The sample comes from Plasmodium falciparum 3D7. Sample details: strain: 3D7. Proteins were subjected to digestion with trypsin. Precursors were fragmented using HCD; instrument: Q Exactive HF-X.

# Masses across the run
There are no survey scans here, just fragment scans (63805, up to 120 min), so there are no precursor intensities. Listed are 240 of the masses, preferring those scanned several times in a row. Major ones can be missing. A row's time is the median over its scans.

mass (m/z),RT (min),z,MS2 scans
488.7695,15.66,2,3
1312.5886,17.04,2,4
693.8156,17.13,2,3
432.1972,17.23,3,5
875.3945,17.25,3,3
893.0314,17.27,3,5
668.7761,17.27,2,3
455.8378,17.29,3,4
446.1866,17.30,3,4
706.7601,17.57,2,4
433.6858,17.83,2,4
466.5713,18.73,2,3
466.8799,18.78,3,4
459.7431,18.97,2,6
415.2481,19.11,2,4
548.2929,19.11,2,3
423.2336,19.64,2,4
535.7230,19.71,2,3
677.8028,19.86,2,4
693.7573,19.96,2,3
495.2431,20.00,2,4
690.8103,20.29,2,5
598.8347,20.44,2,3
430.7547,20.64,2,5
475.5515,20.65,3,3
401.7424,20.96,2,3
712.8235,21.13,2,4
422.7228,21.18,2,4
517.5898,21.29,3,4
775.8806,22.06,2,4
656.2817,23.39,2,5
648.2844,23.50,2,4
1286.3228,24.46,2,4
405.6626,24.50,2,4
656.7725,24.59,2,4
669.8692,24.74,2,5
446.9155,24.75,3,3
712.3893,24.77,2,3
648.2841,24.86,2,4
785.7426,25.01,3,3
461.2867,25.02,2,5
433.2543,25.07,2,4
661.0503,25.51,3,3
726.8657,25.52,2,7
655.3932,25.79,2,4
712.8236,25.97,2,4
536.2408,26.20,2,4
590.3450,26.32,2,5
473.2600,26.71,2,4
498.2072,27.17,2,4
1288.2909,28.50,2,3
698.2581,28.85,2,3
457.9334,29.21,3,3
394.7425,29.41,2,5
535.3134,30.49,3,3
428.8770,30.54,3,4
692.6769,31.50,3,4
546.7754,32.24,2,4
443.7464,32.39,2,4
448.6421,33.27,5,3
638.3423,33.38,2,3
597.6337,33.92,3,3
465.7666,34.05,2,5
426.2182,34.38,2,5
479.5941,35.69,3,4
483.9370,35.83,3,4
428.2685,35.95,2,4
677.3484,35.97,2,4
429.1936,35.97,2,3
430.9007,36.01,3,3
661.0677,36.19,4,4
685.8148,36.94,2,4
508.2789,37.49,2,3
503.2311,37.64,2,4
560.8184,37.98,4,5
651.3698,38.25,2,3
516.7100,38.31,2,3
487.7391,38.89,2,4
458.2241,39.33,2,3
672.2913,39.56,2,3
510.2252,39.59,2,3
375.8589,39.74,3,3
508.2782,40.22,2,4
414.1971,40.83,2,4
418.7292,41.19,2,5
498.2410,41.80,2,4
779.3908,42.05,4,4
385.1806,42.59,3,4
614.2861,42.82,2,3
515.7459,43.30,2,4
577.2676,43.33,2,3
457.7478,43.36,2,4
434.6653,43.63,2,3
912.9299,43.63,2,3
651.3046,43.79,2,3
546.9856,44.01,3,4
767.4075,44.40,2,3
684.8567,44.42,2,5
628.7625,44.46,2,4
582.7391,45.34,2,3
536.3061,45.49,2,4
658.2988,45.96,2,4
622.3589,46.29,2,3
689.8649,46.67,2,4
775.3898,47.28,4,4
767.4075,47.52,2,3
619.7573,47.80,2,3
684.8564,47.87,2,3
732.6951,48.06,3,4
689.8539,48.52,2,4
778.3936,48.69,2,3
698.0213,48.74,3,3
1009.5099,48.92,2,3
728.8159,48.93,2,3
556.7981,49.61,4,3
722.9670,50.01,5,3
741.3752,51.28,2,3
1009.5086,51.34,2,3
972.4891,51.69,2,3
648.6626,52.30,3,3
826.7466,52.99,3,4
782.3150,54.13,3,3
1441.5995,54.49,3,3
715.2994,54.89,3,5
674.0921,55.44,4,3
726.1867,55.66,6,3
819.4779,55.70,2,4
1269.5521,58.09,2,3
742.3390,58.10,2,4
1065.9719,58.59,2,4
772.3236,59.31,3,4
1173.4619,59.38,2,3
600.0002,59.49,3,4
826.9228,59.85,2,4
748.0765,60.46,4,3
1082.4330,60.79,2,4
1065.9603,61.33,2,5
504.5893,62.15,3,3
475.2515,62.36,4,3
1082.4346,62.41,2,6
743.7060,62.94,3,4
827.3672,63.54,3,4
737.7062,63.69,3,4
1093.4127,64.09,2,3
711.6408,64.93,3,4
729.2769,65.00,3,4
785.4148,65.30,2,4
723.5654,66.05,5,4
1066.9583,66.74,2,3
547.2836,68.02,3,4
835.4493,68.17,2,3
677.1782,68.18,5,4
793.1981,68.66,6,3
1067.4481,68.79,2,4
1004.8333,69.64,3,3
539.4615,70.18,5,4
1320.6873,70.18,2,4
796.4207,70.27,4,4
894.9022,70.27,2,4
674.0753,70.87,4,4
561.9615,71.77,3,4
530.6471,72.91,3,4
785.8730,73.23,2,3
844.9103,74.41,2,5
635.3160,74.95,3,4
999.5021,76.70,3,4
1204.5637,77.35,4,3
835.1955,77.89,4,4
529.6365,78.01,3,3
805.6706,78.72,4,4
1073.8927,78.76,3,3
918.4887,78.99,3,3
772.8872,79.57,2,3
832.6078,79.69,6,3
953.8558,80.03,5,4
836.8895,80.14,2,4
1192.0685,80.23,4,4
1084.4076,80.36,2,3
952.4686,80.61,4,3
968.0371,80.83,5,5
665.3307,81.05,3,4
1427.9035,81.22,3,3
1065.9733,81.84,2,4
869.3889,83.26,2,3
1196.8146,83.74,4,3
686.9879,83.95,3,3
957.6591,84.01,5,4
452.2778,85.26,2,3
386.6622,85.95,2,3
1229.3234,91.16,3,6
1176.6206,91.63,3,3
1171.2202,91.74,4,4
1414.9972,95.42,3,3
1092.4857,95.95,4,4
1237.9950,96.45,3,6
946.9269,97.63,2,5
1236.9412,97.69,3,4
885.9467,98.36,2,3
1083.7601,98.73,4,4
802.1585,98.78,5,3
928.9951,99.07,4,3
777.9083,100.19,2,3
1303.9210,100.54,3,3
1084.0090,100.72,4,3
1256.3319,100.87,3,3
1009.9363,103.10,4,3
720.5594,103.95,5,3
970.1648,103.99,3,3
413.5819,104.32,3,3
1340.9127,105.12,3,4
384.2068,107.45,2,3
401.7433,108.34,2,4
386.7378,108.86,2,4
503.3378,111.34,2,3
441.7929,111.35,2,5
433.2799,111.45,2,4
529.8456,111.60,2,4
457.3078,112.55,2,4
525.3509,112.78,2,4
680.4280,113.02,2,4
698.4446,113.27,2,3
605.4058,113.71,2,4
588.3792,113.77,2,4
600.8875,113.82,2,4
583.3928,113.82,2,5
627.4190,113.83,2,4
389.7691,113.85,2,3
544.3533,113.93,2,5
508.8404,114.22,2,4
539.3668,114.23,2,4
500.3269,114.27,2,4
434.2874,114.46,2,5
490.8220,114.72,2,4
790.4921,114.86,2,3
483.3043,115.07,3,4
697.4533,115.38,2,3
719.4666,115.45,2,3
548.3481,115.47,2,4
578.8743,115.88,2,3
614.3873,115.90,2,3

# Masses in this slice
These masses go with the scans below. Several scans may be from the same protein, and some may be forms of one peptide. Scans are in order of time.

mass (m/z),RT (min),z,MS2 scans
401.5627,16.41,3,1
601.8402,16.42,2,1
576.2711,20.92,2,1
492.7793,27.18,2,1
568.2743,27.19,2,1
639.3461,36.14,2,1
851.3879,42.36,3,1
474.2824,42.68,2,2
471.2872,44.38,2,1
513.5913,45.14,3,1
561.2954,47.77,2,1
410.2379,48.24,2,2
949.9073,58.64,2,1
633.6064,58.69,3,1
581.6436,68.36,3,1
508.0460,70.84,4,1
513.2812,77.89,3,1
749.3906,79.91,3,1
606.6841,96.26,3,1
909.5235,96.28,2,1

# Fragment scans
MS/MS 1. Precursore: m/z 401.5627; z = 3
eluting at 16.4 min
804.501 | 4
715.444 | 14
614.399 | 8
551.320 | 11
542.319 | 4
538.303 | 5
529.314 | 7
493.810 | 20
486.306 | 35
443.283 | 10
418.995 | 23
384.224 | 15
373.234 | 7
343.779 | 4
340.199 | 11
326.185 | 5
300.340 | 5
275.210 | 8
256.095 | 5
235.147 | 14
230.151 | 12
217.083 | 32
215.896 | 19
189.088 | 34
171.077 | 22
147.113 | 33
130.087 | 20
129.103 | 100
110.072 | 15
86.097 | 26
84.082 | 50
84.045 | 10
Best hit: TDTGLTKPNKK
P(correct): 0.99
Source protein: Spermidine synthase (PF3D7_1129000, Q8II73)
Ions assigned:
- y1-H2O, 129.103
- imm K-NH3, 84.082
- y4, 486.306
- a2, 189.088
- y1, 147.113
- b2, 217.083
- imm L/I, 86.097
- y1-NH3, 130.087
- y9^2, 493.810
- y6, 715.444
- y4-NH3^2, 235.147
- int(TK), 230.151
- int(KPN), 340.199
- y10^2, 551.320
- y8^2, 443.283
- y5, 614.399
- y2, 275.210
- y10-H2O^2, 542.319

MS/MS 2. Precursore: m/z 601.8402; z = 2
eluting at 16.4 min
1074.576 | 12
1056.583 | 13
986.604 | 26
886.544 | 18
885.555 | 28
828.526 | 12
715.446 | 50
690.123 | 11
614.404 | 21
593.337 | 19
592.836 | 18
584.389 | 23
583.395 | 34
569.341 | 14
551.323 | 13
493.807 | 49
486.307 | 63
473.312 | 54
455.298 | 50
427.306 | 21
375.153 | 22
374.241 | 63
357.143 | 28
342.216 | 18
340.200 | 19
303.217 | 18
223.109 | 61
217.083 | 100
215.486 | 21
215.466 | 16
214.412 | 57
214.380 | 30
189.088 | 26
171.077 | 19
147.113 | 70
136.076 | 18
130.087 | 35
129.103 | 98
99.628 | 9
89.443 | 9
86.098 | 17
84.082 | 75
The same neutral mass as scan 1, in a different charge state and at about the same time. Recurring here: scan 1's b2, y1, y4, y5, y6, y9^2 and y10^2.
Best hit: TDTGLTKPNKK
P(correct): 0.99
Source protein: Spermidine synthase (PF3D7_1129000, Q8II73)
Ions assigned:
- b2, 217.083
- y1-H2O, 129.103
- imm K-NH3, 84.082
- y1, 147.113
- y4, 486.307
- y6, 715.446
- y9^2, 493.807
- y1-NH3, 130.087
- y8, 885.555
- b4-H2O, 357.143
- y9, 986.604
- a2, 189.088
- b4, 375.153
- y5, 614.404
- int(KPN), 340.200
- p-NH3^2, 593.337
- p-H2O^2, 592.836
- imm L/I, 86.098
- y10^2, 551.323
- b10, 1056.583
- y7, 828.526

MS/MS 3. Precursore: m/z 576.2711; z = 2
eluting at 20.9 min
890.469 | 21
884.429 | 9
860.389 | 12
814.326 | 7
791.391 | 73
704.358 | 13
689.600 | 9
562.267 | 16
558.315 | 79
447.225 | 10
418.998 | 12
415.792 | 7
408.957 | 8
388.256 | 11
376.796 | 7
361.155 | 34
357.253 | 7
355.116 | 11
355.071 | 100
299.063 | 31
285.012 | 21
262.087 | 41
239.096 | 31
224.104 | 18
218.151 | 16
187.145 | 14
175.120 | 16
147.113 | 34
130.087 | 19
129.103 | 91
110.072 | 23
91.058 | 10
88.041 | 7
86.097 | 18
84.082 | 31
Best hit: M[+15.9949]NVSNSDQIK
P(correct): 0.99
Source protein: Endoplasmin, putative (PF3D7_1222300, Q8I0V4)
Ions assigned:
- y1-H2O, 129.103
- y7, 791.391
- b2, 262.087
- y1, 147.113
- b3, 361.155
- imm K-NH3, 84.082
- y1-NH3, 130.087
- imm L/I, 86.097
- y6, 704.358
- y3, 388.256
- imm D, 88.041

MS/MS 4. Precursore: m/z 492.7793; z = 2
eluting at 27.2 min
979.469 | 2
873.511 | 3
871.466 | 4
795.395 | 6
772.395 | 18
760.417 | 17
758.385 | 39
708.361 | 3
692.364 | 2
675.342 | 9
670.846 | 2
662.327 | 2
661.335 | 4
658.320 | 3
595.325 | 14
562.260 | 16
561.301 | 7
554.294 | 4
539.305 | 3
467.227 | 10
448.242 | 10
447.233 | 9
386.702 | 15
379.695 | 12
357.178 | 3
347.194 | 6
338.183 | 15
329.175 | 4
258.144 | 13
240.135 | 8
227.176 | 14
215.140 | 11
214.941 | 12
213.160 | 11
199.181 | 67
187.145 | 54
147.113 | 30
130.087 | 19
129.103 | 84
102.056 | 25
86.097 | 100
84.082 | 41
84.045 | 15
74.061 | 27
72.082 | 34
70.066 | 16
Best hit: LIYKEYR
P(correct): 0.98
Source protein: Endoplasmin, putative (PF3D7_1222300, Q8I0V4)
Ions assigned:
- imm L/I, 86.097
- a2, 199.181
- imm K-NH3, 84.082
- y5, 758.385
- imm E, 102.056
- imm E-H2O, 84.045
- y2, 338.183
- b2, 227.176
- y4, 595.325
- y5^2, 379.695
- y3, 467.227
- y6, 871.466

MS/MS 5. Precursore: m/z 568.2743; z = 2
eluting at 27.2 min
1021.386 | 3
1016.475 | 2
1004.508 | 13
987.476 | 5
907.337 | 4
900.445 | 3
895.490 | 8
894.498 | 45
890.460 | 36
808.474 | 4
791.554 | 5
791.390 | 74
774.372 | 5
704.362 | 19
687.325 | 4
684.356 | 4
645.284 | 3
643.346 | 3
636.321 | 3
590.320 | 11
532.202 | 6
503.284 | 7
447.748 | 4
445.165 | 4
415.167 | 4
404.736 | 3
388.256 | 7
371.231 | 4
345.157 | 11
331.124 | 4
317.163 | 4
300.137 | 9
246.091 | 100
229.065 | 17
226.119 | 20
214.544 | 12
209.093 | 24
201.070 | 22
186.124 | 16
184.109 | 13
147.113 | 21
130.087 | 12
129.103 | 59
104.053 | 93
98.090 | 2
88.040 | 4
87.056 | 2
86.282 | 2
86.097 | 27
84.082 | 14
Against scan 3, this peptide measures about 15.99 Da lighter. Recurring here: scan 3's y1, y3, y6 and y7. Moved by the same mass: scan 3's b2 to 246.091, b3 to 345.157.
Best hit: MNVSNSDQIK
P(correct): 0.99
Source protein: Endoplasmin, putative (PF3D7_1222300, Q8I0V4)
Ions assigned:
- b2, 246.091
- imm M, 104.053
- y7, 791.390
- y1-H2O, 129.103
- y8, 890.460
- imm L/I, 86.097
- y1, 147.113
- y6, 704.362
- b2-NH3, 229.065
- imm K-NH3, 84.082
- y9, 1004.508
- y1-NH3, 130.087
- b3, 345.157
- y5, 590.320
- y3, 388.256
- y4, 503.284
- y7-NH3, 774.372
- y9-NH3, 987.476
- y3-NH3, 371.231
- b4-NH3, 415.167
- imm D, 88.040
- int(NSDQ), 445.165
- a3, 317.163
- int(SDQ), 331.124
- imm N, 87.056

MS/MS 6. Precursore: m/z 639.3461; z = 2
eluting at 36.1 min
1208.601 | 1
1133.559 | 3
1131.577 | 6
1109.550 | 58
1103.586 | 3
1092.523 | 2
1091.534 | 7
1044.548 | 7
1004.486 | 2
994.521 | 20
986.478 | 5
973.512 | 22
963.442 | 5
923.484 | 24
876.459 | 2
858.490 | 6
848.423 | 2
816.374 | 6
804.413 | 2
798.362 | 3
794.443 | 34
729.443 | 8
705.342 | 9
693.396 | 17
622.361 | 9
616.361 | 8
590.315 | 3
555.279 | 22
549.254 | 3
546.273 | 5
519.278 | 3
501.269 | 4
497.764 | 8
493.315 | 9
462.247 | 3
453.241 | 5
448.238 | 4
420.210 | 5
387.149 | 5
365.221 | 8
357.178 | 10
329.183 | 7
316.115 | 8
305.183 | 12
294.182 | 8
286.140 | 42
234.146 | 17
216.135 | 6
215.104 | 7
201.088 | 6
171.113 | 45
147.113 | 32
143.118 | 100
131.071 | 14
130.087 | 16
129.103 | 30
Best hit: RVNVFIEDASK
P(correct): 0.99
Source protein: Spermidine synthase (PF3D7_1129000, Q8II73)
Ions assigned:
- y1, 147.113
- y1-H2O, 129.103
- b8, 973.512
- y2, 234.146
- y1-NH3, 130.087
- y3, 305.183
- b6^2, 365.221
- int(EDA), 316.115
- b5, 616.361
- b6, 729.443
- b9, 1044.548
- b10, 1131.577
- y2-H2O, 216.135
- b7, 858.490
- y4, 420.210
- y5, 549.254
- y10-H2O, 1103.586
Apparently also in the isolation window: AVDAETAEKAFK/2 at m/z 640.33, with b2 171.113, b3 286.140, y2 294.182, b4 357.178, y4 493.315, y5 622.361, y6 693.396, y7 794.443, y8 923.484, b10 986.478, y9 994.521, y10 1109.550

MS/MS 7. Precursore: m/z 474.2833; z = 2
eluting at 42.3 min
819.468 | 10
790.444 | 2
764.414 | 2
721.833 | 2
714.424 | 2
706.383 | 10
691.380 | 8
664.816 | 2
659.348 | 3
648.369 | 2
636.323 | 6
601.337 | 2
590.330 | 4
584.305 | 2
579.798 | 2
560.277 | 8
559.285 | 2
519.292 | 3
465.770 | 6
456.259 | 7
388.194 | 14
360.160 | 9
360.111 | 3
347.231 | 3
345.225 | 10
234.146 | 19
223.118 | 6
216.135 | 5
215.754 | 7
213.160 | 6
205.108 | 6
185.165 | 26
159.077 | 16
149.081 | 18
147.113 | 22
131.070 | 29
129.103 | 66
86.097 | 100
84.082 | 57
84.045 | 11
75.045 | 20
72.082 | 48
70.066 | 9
Best hit: KLMDLISK
P(correct): 0.99
Source protein: Endoplasmin, putative (PF3D7_1222300, Q8I0V4)
Ions assigned:
- imm L/I, 86.097
- y1-H2O, 129.103
- imm K-NH3, 84.082
- y1, 147.113
- y2, 234.146
- y6, 706.383
- y7, 819.468
- int(LMD), 360.160
- p-NH3^2, 465.770
- y2-H2O, 216.135
- y3, 347.231
- b5, 601.337
- b6, 714.424

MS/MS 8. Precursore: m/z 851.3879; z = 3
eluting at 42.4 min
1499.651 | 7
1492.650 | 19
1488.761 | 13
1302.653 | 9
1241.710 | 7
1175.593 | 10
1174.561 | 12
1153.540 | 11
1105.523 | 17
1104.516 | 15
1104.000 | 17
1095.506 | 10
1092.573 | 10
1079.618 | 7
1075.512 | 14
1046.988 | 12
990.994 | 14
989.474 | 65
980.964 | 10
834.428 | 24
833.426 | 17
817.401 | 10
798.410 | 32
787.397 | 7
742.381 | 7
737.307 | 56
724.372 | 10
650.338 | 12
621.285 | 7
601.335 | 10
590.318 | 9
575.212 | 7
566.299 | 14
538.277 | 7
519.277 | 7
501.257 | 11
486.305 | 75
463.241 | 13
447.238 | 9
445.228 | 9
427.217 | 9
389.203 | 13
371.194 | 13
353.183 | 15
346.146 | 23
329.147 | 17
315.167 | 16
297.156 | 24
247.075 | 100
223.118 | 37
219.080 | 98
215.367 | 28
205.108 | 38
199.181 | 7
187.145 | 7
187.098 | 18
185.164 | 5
Best hit: DMVNDPNYDSVKVEETDDPNKK
P(correct): 0.90
Source protein: Endoplasmin, putative (PF3D7_1222300, Q8I0V4)
Ions assigned:
- b2, 247.075
- a2, 219.080
- y4, 486.305
- y17^2, 989.474
- b3, 346.146
- y19^2, 1104.000
- int(VND), 329.147
- y13, 1488.761
- y18^2, 1046.988
- y10, 1174.561
- y20^2, 1153.540
- y7, 817.401
- y17-NH3^2, 980.964
- y19-NH3^2, 1095.506
- y5, 601.335
- y11, 1302.653
- b5, 575.212

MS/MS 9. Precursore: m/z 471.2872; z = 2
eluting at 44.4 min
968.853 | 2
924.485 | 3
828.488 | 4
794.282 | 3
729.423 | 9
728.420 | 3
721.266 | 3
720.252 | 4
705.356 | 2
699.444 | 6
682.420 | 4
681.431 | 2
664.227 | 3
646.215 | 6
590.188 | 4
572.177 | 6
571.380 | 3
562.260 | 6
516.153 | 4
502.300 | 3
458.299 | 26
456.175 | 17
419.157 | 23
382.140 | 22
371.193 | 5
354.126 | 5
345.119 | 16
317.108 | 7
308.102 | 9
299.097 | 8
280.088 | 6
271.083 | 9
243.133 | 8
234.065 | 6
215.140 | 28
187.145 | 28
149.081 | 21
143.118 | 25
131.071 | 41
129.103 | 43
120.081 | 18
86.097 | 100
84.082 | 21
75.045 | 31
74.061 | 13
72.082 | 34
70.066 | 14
Best hit: LEQIPTIK
P(correct): 0.99
Source protein: Vacuolar protein sorting-associated protein 2, putative (PF3D7_0816200, Q8IAZ9)
Ions assigned:
- imm L/I, 86.097
- y1-H2O, 129.103
- a2, 215.140
- y4, 458.299
- imm K-NH3, 84.082
- imm P, 70.066
- imm T, 74.061
- b2, 243.133
- y6, 699.444
- b3, 371.193
- y7, 828.488
- y6-NH3, 682.420
- y5, 571.380
- y6-H2O, 681.431

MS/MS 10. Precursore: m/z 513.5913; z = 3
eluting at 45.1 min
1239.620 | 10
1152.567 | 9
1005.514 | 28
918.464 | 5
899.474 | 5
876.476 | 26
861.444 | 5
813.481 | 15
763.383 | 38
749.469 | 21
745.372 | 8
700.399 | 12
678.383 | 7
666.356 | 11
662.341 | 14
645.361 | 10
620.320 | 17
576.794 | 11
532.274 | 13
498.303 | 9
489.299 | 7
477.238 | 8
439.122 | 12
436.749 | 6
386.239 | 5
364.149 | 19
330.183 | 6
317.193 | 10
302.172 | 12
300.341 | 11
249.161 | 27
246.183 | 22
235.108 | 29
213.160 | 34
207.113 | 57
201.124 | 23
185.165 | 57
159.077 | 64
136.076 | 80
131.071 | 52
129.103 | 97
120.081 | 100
Best hit: GEISFELTEEEKK
P(correct): 0.99
Source protein: Endoplasmin, putative (PF3D7_1222300, Q8I0V4)
Ions assigned:
- imm F, 120.081
- y1-H2O, 129.103
- a2, 159.077
- y6, 763.383
- y8, 1005.514
- y7, 876.476
- int(SFE), 364.149
- y10^2, 620.320
- y5, 662.341
- y9^2, 576.794
- y10, 1239.620
- y9, 1152.567
- y6-H2O, 745.372
- int(EISF), 477.238
- y3-H2O, 386.239

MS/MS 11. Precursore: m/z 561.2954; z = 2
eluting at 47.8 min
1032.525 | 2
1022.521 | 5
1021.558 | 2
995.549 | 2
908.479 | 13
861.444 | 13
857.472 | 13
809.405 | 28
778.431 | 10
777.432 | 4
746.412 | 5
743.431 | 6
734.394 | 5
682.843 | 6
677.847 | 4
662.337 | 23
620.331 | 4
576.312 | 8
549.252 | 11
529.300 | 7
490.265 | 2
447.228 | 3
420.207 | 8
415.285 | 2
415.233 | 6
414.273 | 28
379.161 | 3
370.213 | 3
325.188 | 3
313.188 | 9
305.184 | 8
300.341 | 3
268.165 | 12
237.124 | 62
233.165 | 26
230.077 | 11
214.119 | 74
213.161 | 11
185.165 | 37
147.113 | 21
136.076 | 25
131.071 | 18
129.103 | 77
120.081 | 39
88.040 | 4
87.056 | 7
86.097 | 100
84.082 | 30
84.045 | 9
Against scan 6, this peptide measures about 156.10 Da lighter. Shared peaks include that scan's y1, y3, y4 and y5.
Best hit: VNVFIEDASK
P(correct): 0.99
Source protein: Spermidine synthase (PF3D7_1129000, Q8II73)
Ions assigned:
- imm L/I, 86.097
- y1-H2O, 129.103
- b2, 214.119
- imm F, 120.081
- imm K-NH3, 84.082
- y7, 809.405
- y6, 662.337
- y1, 147.113
- y8, 908.479
- y5, 549.252
- imm E-H2O, 84.045
- b3, 313.188
- y3, 305.184
- y4, 420.207
- imm N, 87.056
- y9, 1022.521
- imm D, 88.040

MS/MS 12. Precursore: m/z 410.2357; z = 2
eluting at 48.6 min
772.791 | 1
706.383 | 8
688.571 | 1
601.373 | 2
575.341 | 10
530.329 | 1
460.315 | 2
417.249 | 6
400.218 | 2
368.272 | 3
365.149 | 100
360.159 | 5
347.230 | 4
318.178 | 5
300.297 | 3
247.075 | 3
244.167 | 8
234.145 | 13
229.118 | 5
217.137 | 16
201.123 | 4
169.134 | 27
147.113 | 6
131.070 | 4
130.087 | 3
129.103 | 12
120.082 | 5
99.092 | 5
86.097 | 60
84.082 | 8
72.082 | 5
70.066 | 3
Relative to scan 7, this peptide measures about 128.10 Da lighter. The peaks in common include scan 7's y1, y2, y3 and y6.
Best hit: LMDLISK
P(correct): 0.98
Source protein: Endoplasmin, putative (PF3D7_1222300, Q8I0V4)
Ions assigned:
- imm L/I, 86.097
- a2, 217.137
- y2, 234.145
- y1-H2O, 129.103
- y5, 575.341
- imm K-NH3, 84.082
- y6, 706.383
- y1, 147.113
- b3, 360.159
- y3, 347.230
- y1-NH3, 130.087
- y4, 460.315

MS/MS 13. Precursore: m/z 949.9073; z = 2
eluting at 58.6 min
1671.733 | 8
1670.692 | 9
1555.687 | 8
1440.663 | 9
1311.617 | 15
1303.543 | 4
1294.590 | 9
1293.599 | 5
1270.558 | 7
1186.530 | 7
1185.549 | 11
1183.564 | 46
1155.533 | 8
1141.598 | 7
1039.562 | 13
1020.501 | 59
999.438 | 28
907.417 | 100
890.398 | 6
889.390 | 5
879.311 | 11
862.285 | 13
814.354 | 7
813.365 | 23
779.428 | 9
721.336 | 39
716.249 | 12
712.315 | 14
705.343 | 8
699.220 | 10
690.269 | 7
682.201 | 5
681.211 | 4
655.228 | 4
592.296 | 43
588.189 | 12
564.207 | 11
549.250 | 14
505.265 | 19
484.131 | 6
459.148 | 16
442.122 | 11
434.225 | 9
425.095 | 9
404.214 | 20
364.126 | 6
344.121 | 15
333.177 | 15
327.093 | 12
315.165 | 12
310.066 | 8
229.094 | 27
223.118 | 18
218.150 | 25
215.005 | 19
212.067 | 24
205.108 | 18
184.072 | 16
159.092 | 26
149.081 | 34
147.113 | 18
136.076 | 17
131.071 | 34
Best hit: NNDDEQYIWESTADAK
P(correct): 0.99
Source protein: Endoplasmin, putative (PF3D7_1222300, Q8I0V4)
Ions assigned:
- y8, 907.417
- y9, 1020.501
- y10, 1183.564
- y6, 592.296
- y7, 721.336
- b2, 229.094
- imm W, 159.092
- y2, 218.150
- b2-NH3, 212.067
- y4, 404.214
- y5, 505.265
- y1, 147.113
- imm Y, 136.076
- b4, 459.148
- b3, 344.121
- y11, 1311.617
- y3, 333.177
- b7-NH3, 862.285
- b5, 588.189
- b6, 716.249
- y3-H2O, 315.165
- b3-NH3, 327.093
- b7, 879.311
- b4-NH3, 442.122
- b6-NH3, 699.220
- y12, 1440.663
- y11-NH3, 1294.590
- y13, 1555.687
- y8-NH3, 890.398

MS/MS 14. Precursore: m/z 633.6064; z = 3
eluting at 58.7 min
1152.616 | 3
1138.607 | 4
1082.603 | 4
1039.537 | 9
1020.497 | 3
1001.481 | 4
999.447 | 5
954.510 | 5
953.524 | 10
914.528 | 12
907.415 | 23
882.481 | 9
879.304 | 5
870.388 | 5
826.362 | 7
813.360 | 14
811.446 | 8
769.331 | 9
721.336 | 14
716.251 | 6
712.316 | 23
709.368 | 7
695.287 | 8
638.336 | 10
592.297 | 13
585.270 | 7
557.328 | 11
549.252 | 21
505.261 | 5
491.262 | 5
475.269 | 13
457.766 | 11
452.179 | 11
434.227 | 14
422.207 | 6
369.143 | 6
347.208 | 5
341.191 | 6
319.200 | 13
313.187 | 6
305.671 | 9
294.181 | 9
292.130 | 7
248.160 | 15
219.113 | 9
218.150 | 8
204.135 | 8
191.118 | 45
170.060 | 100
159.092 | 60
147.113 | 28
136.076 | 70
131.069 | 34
Same neutral mass as scan 13, at another charge and at about the same time. Shared peaks include scan 13's b7, y1, y2, y5, y6, y7, y8 and y9.
Best hit: NNDDEQYIWESTADAK
P(correct): 0.99
Source protein: Endoplasmin, putative (PF3D7_1222300, Q8I0V4)
Ions assigned:
- imm Y, 136.076
- imm W, 159.092
- y1, 147.113
- y12-NH3^2, 712.316
- y8, 907.415
- y7, 721.336
- y6, 592.297
- y2, 218.150
- b6, 716.251
- b7, 879.304
- y5, 505.261
- y9, 1020.497

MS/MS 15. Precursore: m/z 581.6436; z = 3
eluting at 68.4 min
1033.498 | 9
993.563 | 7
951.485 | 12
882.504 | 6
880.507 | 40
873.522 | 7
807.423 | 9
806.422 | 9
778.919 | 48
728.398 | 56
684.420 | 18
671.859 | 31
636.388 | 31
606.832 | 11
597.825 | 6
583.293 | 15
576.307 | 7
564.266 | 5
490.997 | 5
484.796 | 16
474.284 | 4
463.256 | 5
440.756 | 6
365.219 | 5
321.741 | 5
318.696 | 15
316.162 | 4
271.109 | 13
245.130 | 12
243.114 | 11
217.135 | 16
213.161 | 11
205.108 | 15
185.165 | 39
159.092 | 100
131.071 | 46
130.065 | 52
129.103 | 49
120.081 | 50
Best hit: WTLMNEQRPIWLR
P(correct): 0.99
Source protein: Endoplasmin, putative (PF3D7_1222300, Q8I0V4)
Ions assigned:
- imm W, 159.092
- y11^2, 728.398
- y12^2, 778.919
- y10^2, 671.859
- y5, 684.420
- y7^2, 484.796
- y9-NH3^2, 597.825
- y3, 474.284

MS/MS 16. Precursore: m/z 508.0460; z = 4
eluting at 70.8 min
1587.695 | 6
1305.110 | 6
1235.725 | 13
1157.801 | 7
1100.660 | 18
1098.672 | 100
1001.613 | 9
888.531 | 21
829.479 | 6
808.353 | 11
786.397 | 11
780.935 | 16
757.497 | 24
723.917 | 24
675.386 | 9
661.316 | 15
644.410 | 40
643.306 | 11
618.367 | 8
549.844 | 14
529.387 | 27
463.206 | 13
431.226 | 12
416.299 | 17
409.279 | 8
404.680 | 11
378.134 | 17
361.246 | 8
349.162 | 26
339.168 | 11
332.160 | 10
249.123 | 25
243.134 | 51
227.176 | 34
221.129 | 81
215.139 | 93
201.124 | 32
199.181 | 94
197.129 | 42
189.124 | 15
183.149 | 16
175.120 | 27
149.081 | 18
Best hit: ILEINPNHPIMIDLLKR
P(correct): 0.99
Source protein: Endoplasmin, putative (PF3D7_1222300, Q8I0V4)
Ions assigned:
- y9, 1098.672
- a2, 199.181
- int(LE-CO), 215.139
- int(LE), 243.134
- y5, 644.410
- b2, 227.176
- y4, 529.387
- y1, 175.120
- int(PNH), 349.162
- y6, 757.497
- y12^2, 723.917
- y7, 888.531
- y3, 416.299
- y13^2, 780.935
- y9^2, 549.844
- y10, 1235.725
- int(NPNH), 463.206
- y8, 1001.613
- y11^2, 675.386
- y10^2, 618.367

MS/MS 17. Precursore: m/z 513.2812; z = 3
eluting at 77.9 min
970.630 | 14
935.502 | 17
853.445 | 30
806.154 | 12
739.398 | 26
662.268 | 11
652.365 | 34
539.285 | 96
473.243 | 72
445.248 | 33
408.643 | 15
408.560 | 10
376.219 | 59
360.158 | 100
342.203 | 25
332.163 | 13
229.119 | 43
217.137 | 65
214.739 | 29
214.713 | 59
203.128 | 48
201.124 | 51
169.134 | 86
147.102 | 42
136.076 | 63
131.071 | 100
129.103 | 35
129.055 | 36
Best hit: LMDIIVNSLYTQK
P(correct): 0.98
Source protein: Endoplasmin, putative (PF3D7_1222300, Q8I0V4)
Ions assigned:
- b3, 360.158
- y4, 539.285
- b4, 473.243
- a2, 217.137
- imm Y, 136.076
- y3, 376.219
- int(SL), 201.124
- int(DI), 229.119
- y1-H2O, 129.103
- y5, 652.365
- a4, 445.248
- y7, 853.445
- y6, 739.398
- int(DII), 342.203
- a3, 332.163

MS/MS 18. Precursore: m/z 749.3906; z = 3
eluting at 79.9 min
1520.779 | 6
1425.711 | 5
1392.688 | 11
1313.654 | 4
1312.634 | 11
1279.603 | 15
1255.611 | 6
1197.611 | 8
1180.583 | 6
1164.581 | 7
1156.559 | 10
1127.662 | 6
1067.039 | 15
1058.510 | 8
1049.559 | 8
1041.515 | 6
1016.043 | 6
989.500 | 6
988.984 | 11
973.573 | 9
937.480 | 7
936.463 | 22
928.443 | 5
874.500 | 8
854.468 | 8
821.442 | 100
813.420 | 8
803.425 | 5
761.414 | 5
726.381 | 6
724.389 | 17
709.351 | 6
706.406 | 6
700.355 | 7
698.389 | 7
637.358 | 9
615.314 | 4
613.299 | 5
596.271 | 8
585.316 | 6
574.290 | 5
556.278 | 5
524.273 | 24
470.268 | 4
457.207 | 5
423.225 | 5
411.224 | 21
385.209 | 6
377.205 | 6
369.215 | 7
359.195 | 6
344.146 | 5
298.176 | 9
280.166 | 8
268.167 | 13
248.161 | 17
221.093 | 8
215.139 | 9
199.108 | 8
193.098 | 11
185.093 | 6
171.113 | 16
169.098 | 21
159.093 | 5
Best hit: LGVDNNLKIDDLDPSIFETK
P(correct): 0.99
Source protein: Endoplasmin, putative (PF3D7_1222300, Q8I0V4)
Ions assigned:
- y7, 821.442
- y4, 524.273
- y8, 936.463
- y7^2, 411.224
- y6, 724.389
- y2, 248.161
- b2, 171.113
- y19^2, 1067.039
- y11, 1279.603
- y12, 1392.688
- y17^2, 988.984
- y5, 637.358
- int(PSI), 298.176
- b6-NH3, 596.271
- b11, 1197.611
- y9, 1049.559
- b8, 854.468
- int(PSI-H2O), 280.166
- y10, 1164.581
- a7, 698.389
- b7-NH3, 709.351
- y3, 377.205
- b19-H2O^2, 1041.515
- b4, 385.209
- y3-H2O, 359.195
- int(PS), 185.093
- y13, 1520.779
- b11-NH3, 1180.583
- b7, 726.381
- y7-H2O, 803.425
- b6, 613.299
- b13, 1425.711
- y10-NH3^2, 574.290
- int(IDD), 344.146
- int(DNNL), 457.207

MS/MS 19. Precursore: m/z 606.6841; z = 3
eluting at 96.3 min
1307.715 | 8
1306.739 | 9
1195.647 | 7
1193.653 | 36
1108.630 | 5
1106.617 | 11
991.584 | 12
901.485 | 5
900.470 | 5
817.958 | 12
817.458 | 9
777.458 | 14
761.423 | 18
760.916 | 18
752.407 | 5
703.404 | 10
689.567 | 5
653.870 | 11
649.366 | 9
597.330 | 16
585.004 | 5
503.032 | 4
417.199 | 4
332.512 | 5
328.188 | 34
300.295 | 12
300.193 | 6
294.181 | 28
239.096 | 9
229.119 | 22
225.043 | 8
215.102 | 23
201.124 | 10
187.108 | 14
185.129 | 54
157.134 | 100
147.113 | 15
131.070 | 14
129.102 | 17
Best hit: ALIDVISDTLKNQIFK
P(correct): 0.99
Source protein: Endoplasmin, putative (PF3D7_1222300, Q8I0V4)
Ions assigned:
- a2, 157.134
- b2, 185.129
- y10, 1193.653
- int(IDV), 328.188
- y2, 294.181
- int(DV), 215.102
- int(ID), 229.119
- y13^2+i, 761.423
- y13^2, 760.916
- y1-H2O, 129.102
- y10^2, 597.330
- y1, 147.113
- int(DV-CO), 187.108
- y6, 777.458
- y14^2+i, 817.958
- y8, 991.584
- y9, 1106.617
- y11^2, 653.870
- int(IS), 201.124
- y12^2, 703.404
- y14^2, 817.458
- y5, 649.366
- y11, 1306.739
- int(VIS), 300.193
- y13-NH3^2, 752.407
- int(ISDT), 417.199

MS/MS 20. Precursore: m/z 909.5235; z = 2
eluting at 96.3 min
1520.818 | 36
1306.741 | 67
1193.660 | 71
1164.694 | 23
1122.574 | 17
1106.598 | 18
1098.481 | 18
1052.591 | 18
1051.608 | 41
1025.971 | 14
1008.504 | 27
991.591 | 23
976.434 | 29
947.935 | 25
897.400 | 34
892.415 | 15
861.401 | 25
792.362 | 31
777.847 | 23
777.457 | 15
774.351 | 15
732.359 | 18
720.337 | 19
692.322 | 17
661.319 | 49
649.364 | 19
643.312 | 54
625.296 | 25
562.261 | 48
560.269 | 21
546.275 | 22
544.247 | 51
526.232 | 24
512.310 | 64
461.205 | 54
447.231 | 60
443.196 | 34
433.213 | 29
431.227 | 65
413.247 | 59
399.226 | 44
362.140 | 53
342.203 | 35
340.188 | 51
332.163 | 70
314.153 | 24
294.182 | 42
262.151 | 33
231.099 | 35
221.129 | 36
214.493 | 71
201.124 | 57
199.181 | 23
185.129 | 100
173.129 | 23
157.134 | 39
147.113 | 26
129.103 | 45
Same neutral mass as scan 19, at another charge and at about the same time. Recurring here: that scan's b2, y1, y2, y5, y6, y8, y10 and y11.
Best hit: ALIDVISDTLKNQIFK
P(correct): 0.99
Source protein: Endoplasmin, putative (PF3D7_1222300, Q8I0V4)
Ions assigned:
- b2, 185.129
- y10, 1193.660
- y11, 1306.741
- b5, 512.310
- b4, 413.247
- y1-H2O, 129.103
- y2, 294.182
- a2, 157.134
- y13, 1520.818
- int(LID), 342.203
- y1, 147.113
- y8, 991.591
- y5, 649.364
- y6, 777.457

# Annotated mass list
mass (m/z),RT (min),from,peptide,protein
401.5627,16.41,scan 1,TDTGLTKPNKK,Spermidine synthase (Q8II73)
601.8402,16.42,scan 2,TDTGLTKPNKK,Spermidine synthase (Q8II73)
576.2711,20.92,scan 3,M[+15.9949]NVSNSDQIK,"Endoplasmin, putative (Q8I0V4)"
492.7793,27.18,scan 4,LIYKEYR,"Endoplasmin, putative (Q8I0V4)"
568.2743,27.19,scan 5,MNVSNSDQIK,"Endoplasmin, putative (Q8I0V4)"
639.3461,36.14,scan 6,RVNVFIEDASK,Spermidine synthase (Q8II73)
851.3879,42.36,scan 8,DMVNDPNYDSVKVEETDDPNKK,"Endoplasmin, putative (Q8I0V4)"
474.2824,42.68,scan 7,KLMDLISK,"Endoplasmin, putative (Q8I0V4)"
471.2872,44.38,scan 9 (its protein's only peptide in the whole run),LEQIPTIK,"Vacuolar protein sorting-associated protein 2, putative (Q8IAZ9) (rests on one peptide)"
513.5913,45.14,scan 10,GEISFELTEEEKK,"Endoplasmin, putative (Q8I0V4)"
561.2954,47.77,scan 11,VNVFIEDASK,Spermidine synthase (Q8II73)
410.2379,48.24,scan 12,LMDLISK,"Endoplasmin, putative (Q8I0V4)"
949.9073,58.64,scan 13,NNDDEQYIWESTADAK,"Endoplasmin, putative (Q8I0V4)"
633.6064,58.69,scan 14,NNDDEQYIWESTADAK,"Endoplasmin, putative (Q8I0V4)"
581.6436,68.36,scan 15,WTLMNEQRPIWLR,"Endoplasmin, putative (Q8I0V4)"
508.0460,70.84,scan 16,ILEINPNHPIMIDLLKR,"Endoplasmin, putative (Q8I0V4)"
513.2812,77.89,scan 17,LMDIIVNSLYTQK,"Endoplasmin, putative (Q8I0V4)"
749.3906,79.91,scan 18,LGVDNNLKIDDLDPSIFETK,"Endoplasmin, putative (Q8I0V4)"
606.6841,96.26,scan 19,ALIDVISDTLKNQIFK,"Endoplasmin, putative (Q8I0V4)"
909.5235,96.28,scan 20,ALIDVISDTLKNQIFK,"Endoplasmin, putative (Q8I0V4)"

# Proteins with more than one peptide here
- Scans 1, 2, 6 and 11: 3 peptides of Spermidine synthase (PF3D7_1129000, Q8II73). These scans cover residues 171-181 and 277-287 of its 321 residues.
- Scans 3, 4, 5, 7, 8, 10, 12, 13, 14, 15, 16, 17, 18, 19 and 20: 12 peptides of Endoplasmin, putative (PF3D7_1222300, Q8I0V4). These scans cover residues 84-96, 210-225, 259-266, 294-315, 326-338, 505-511, 615-627, 638-653, 684-693, 700-716 and 763-782 of its 821 residues.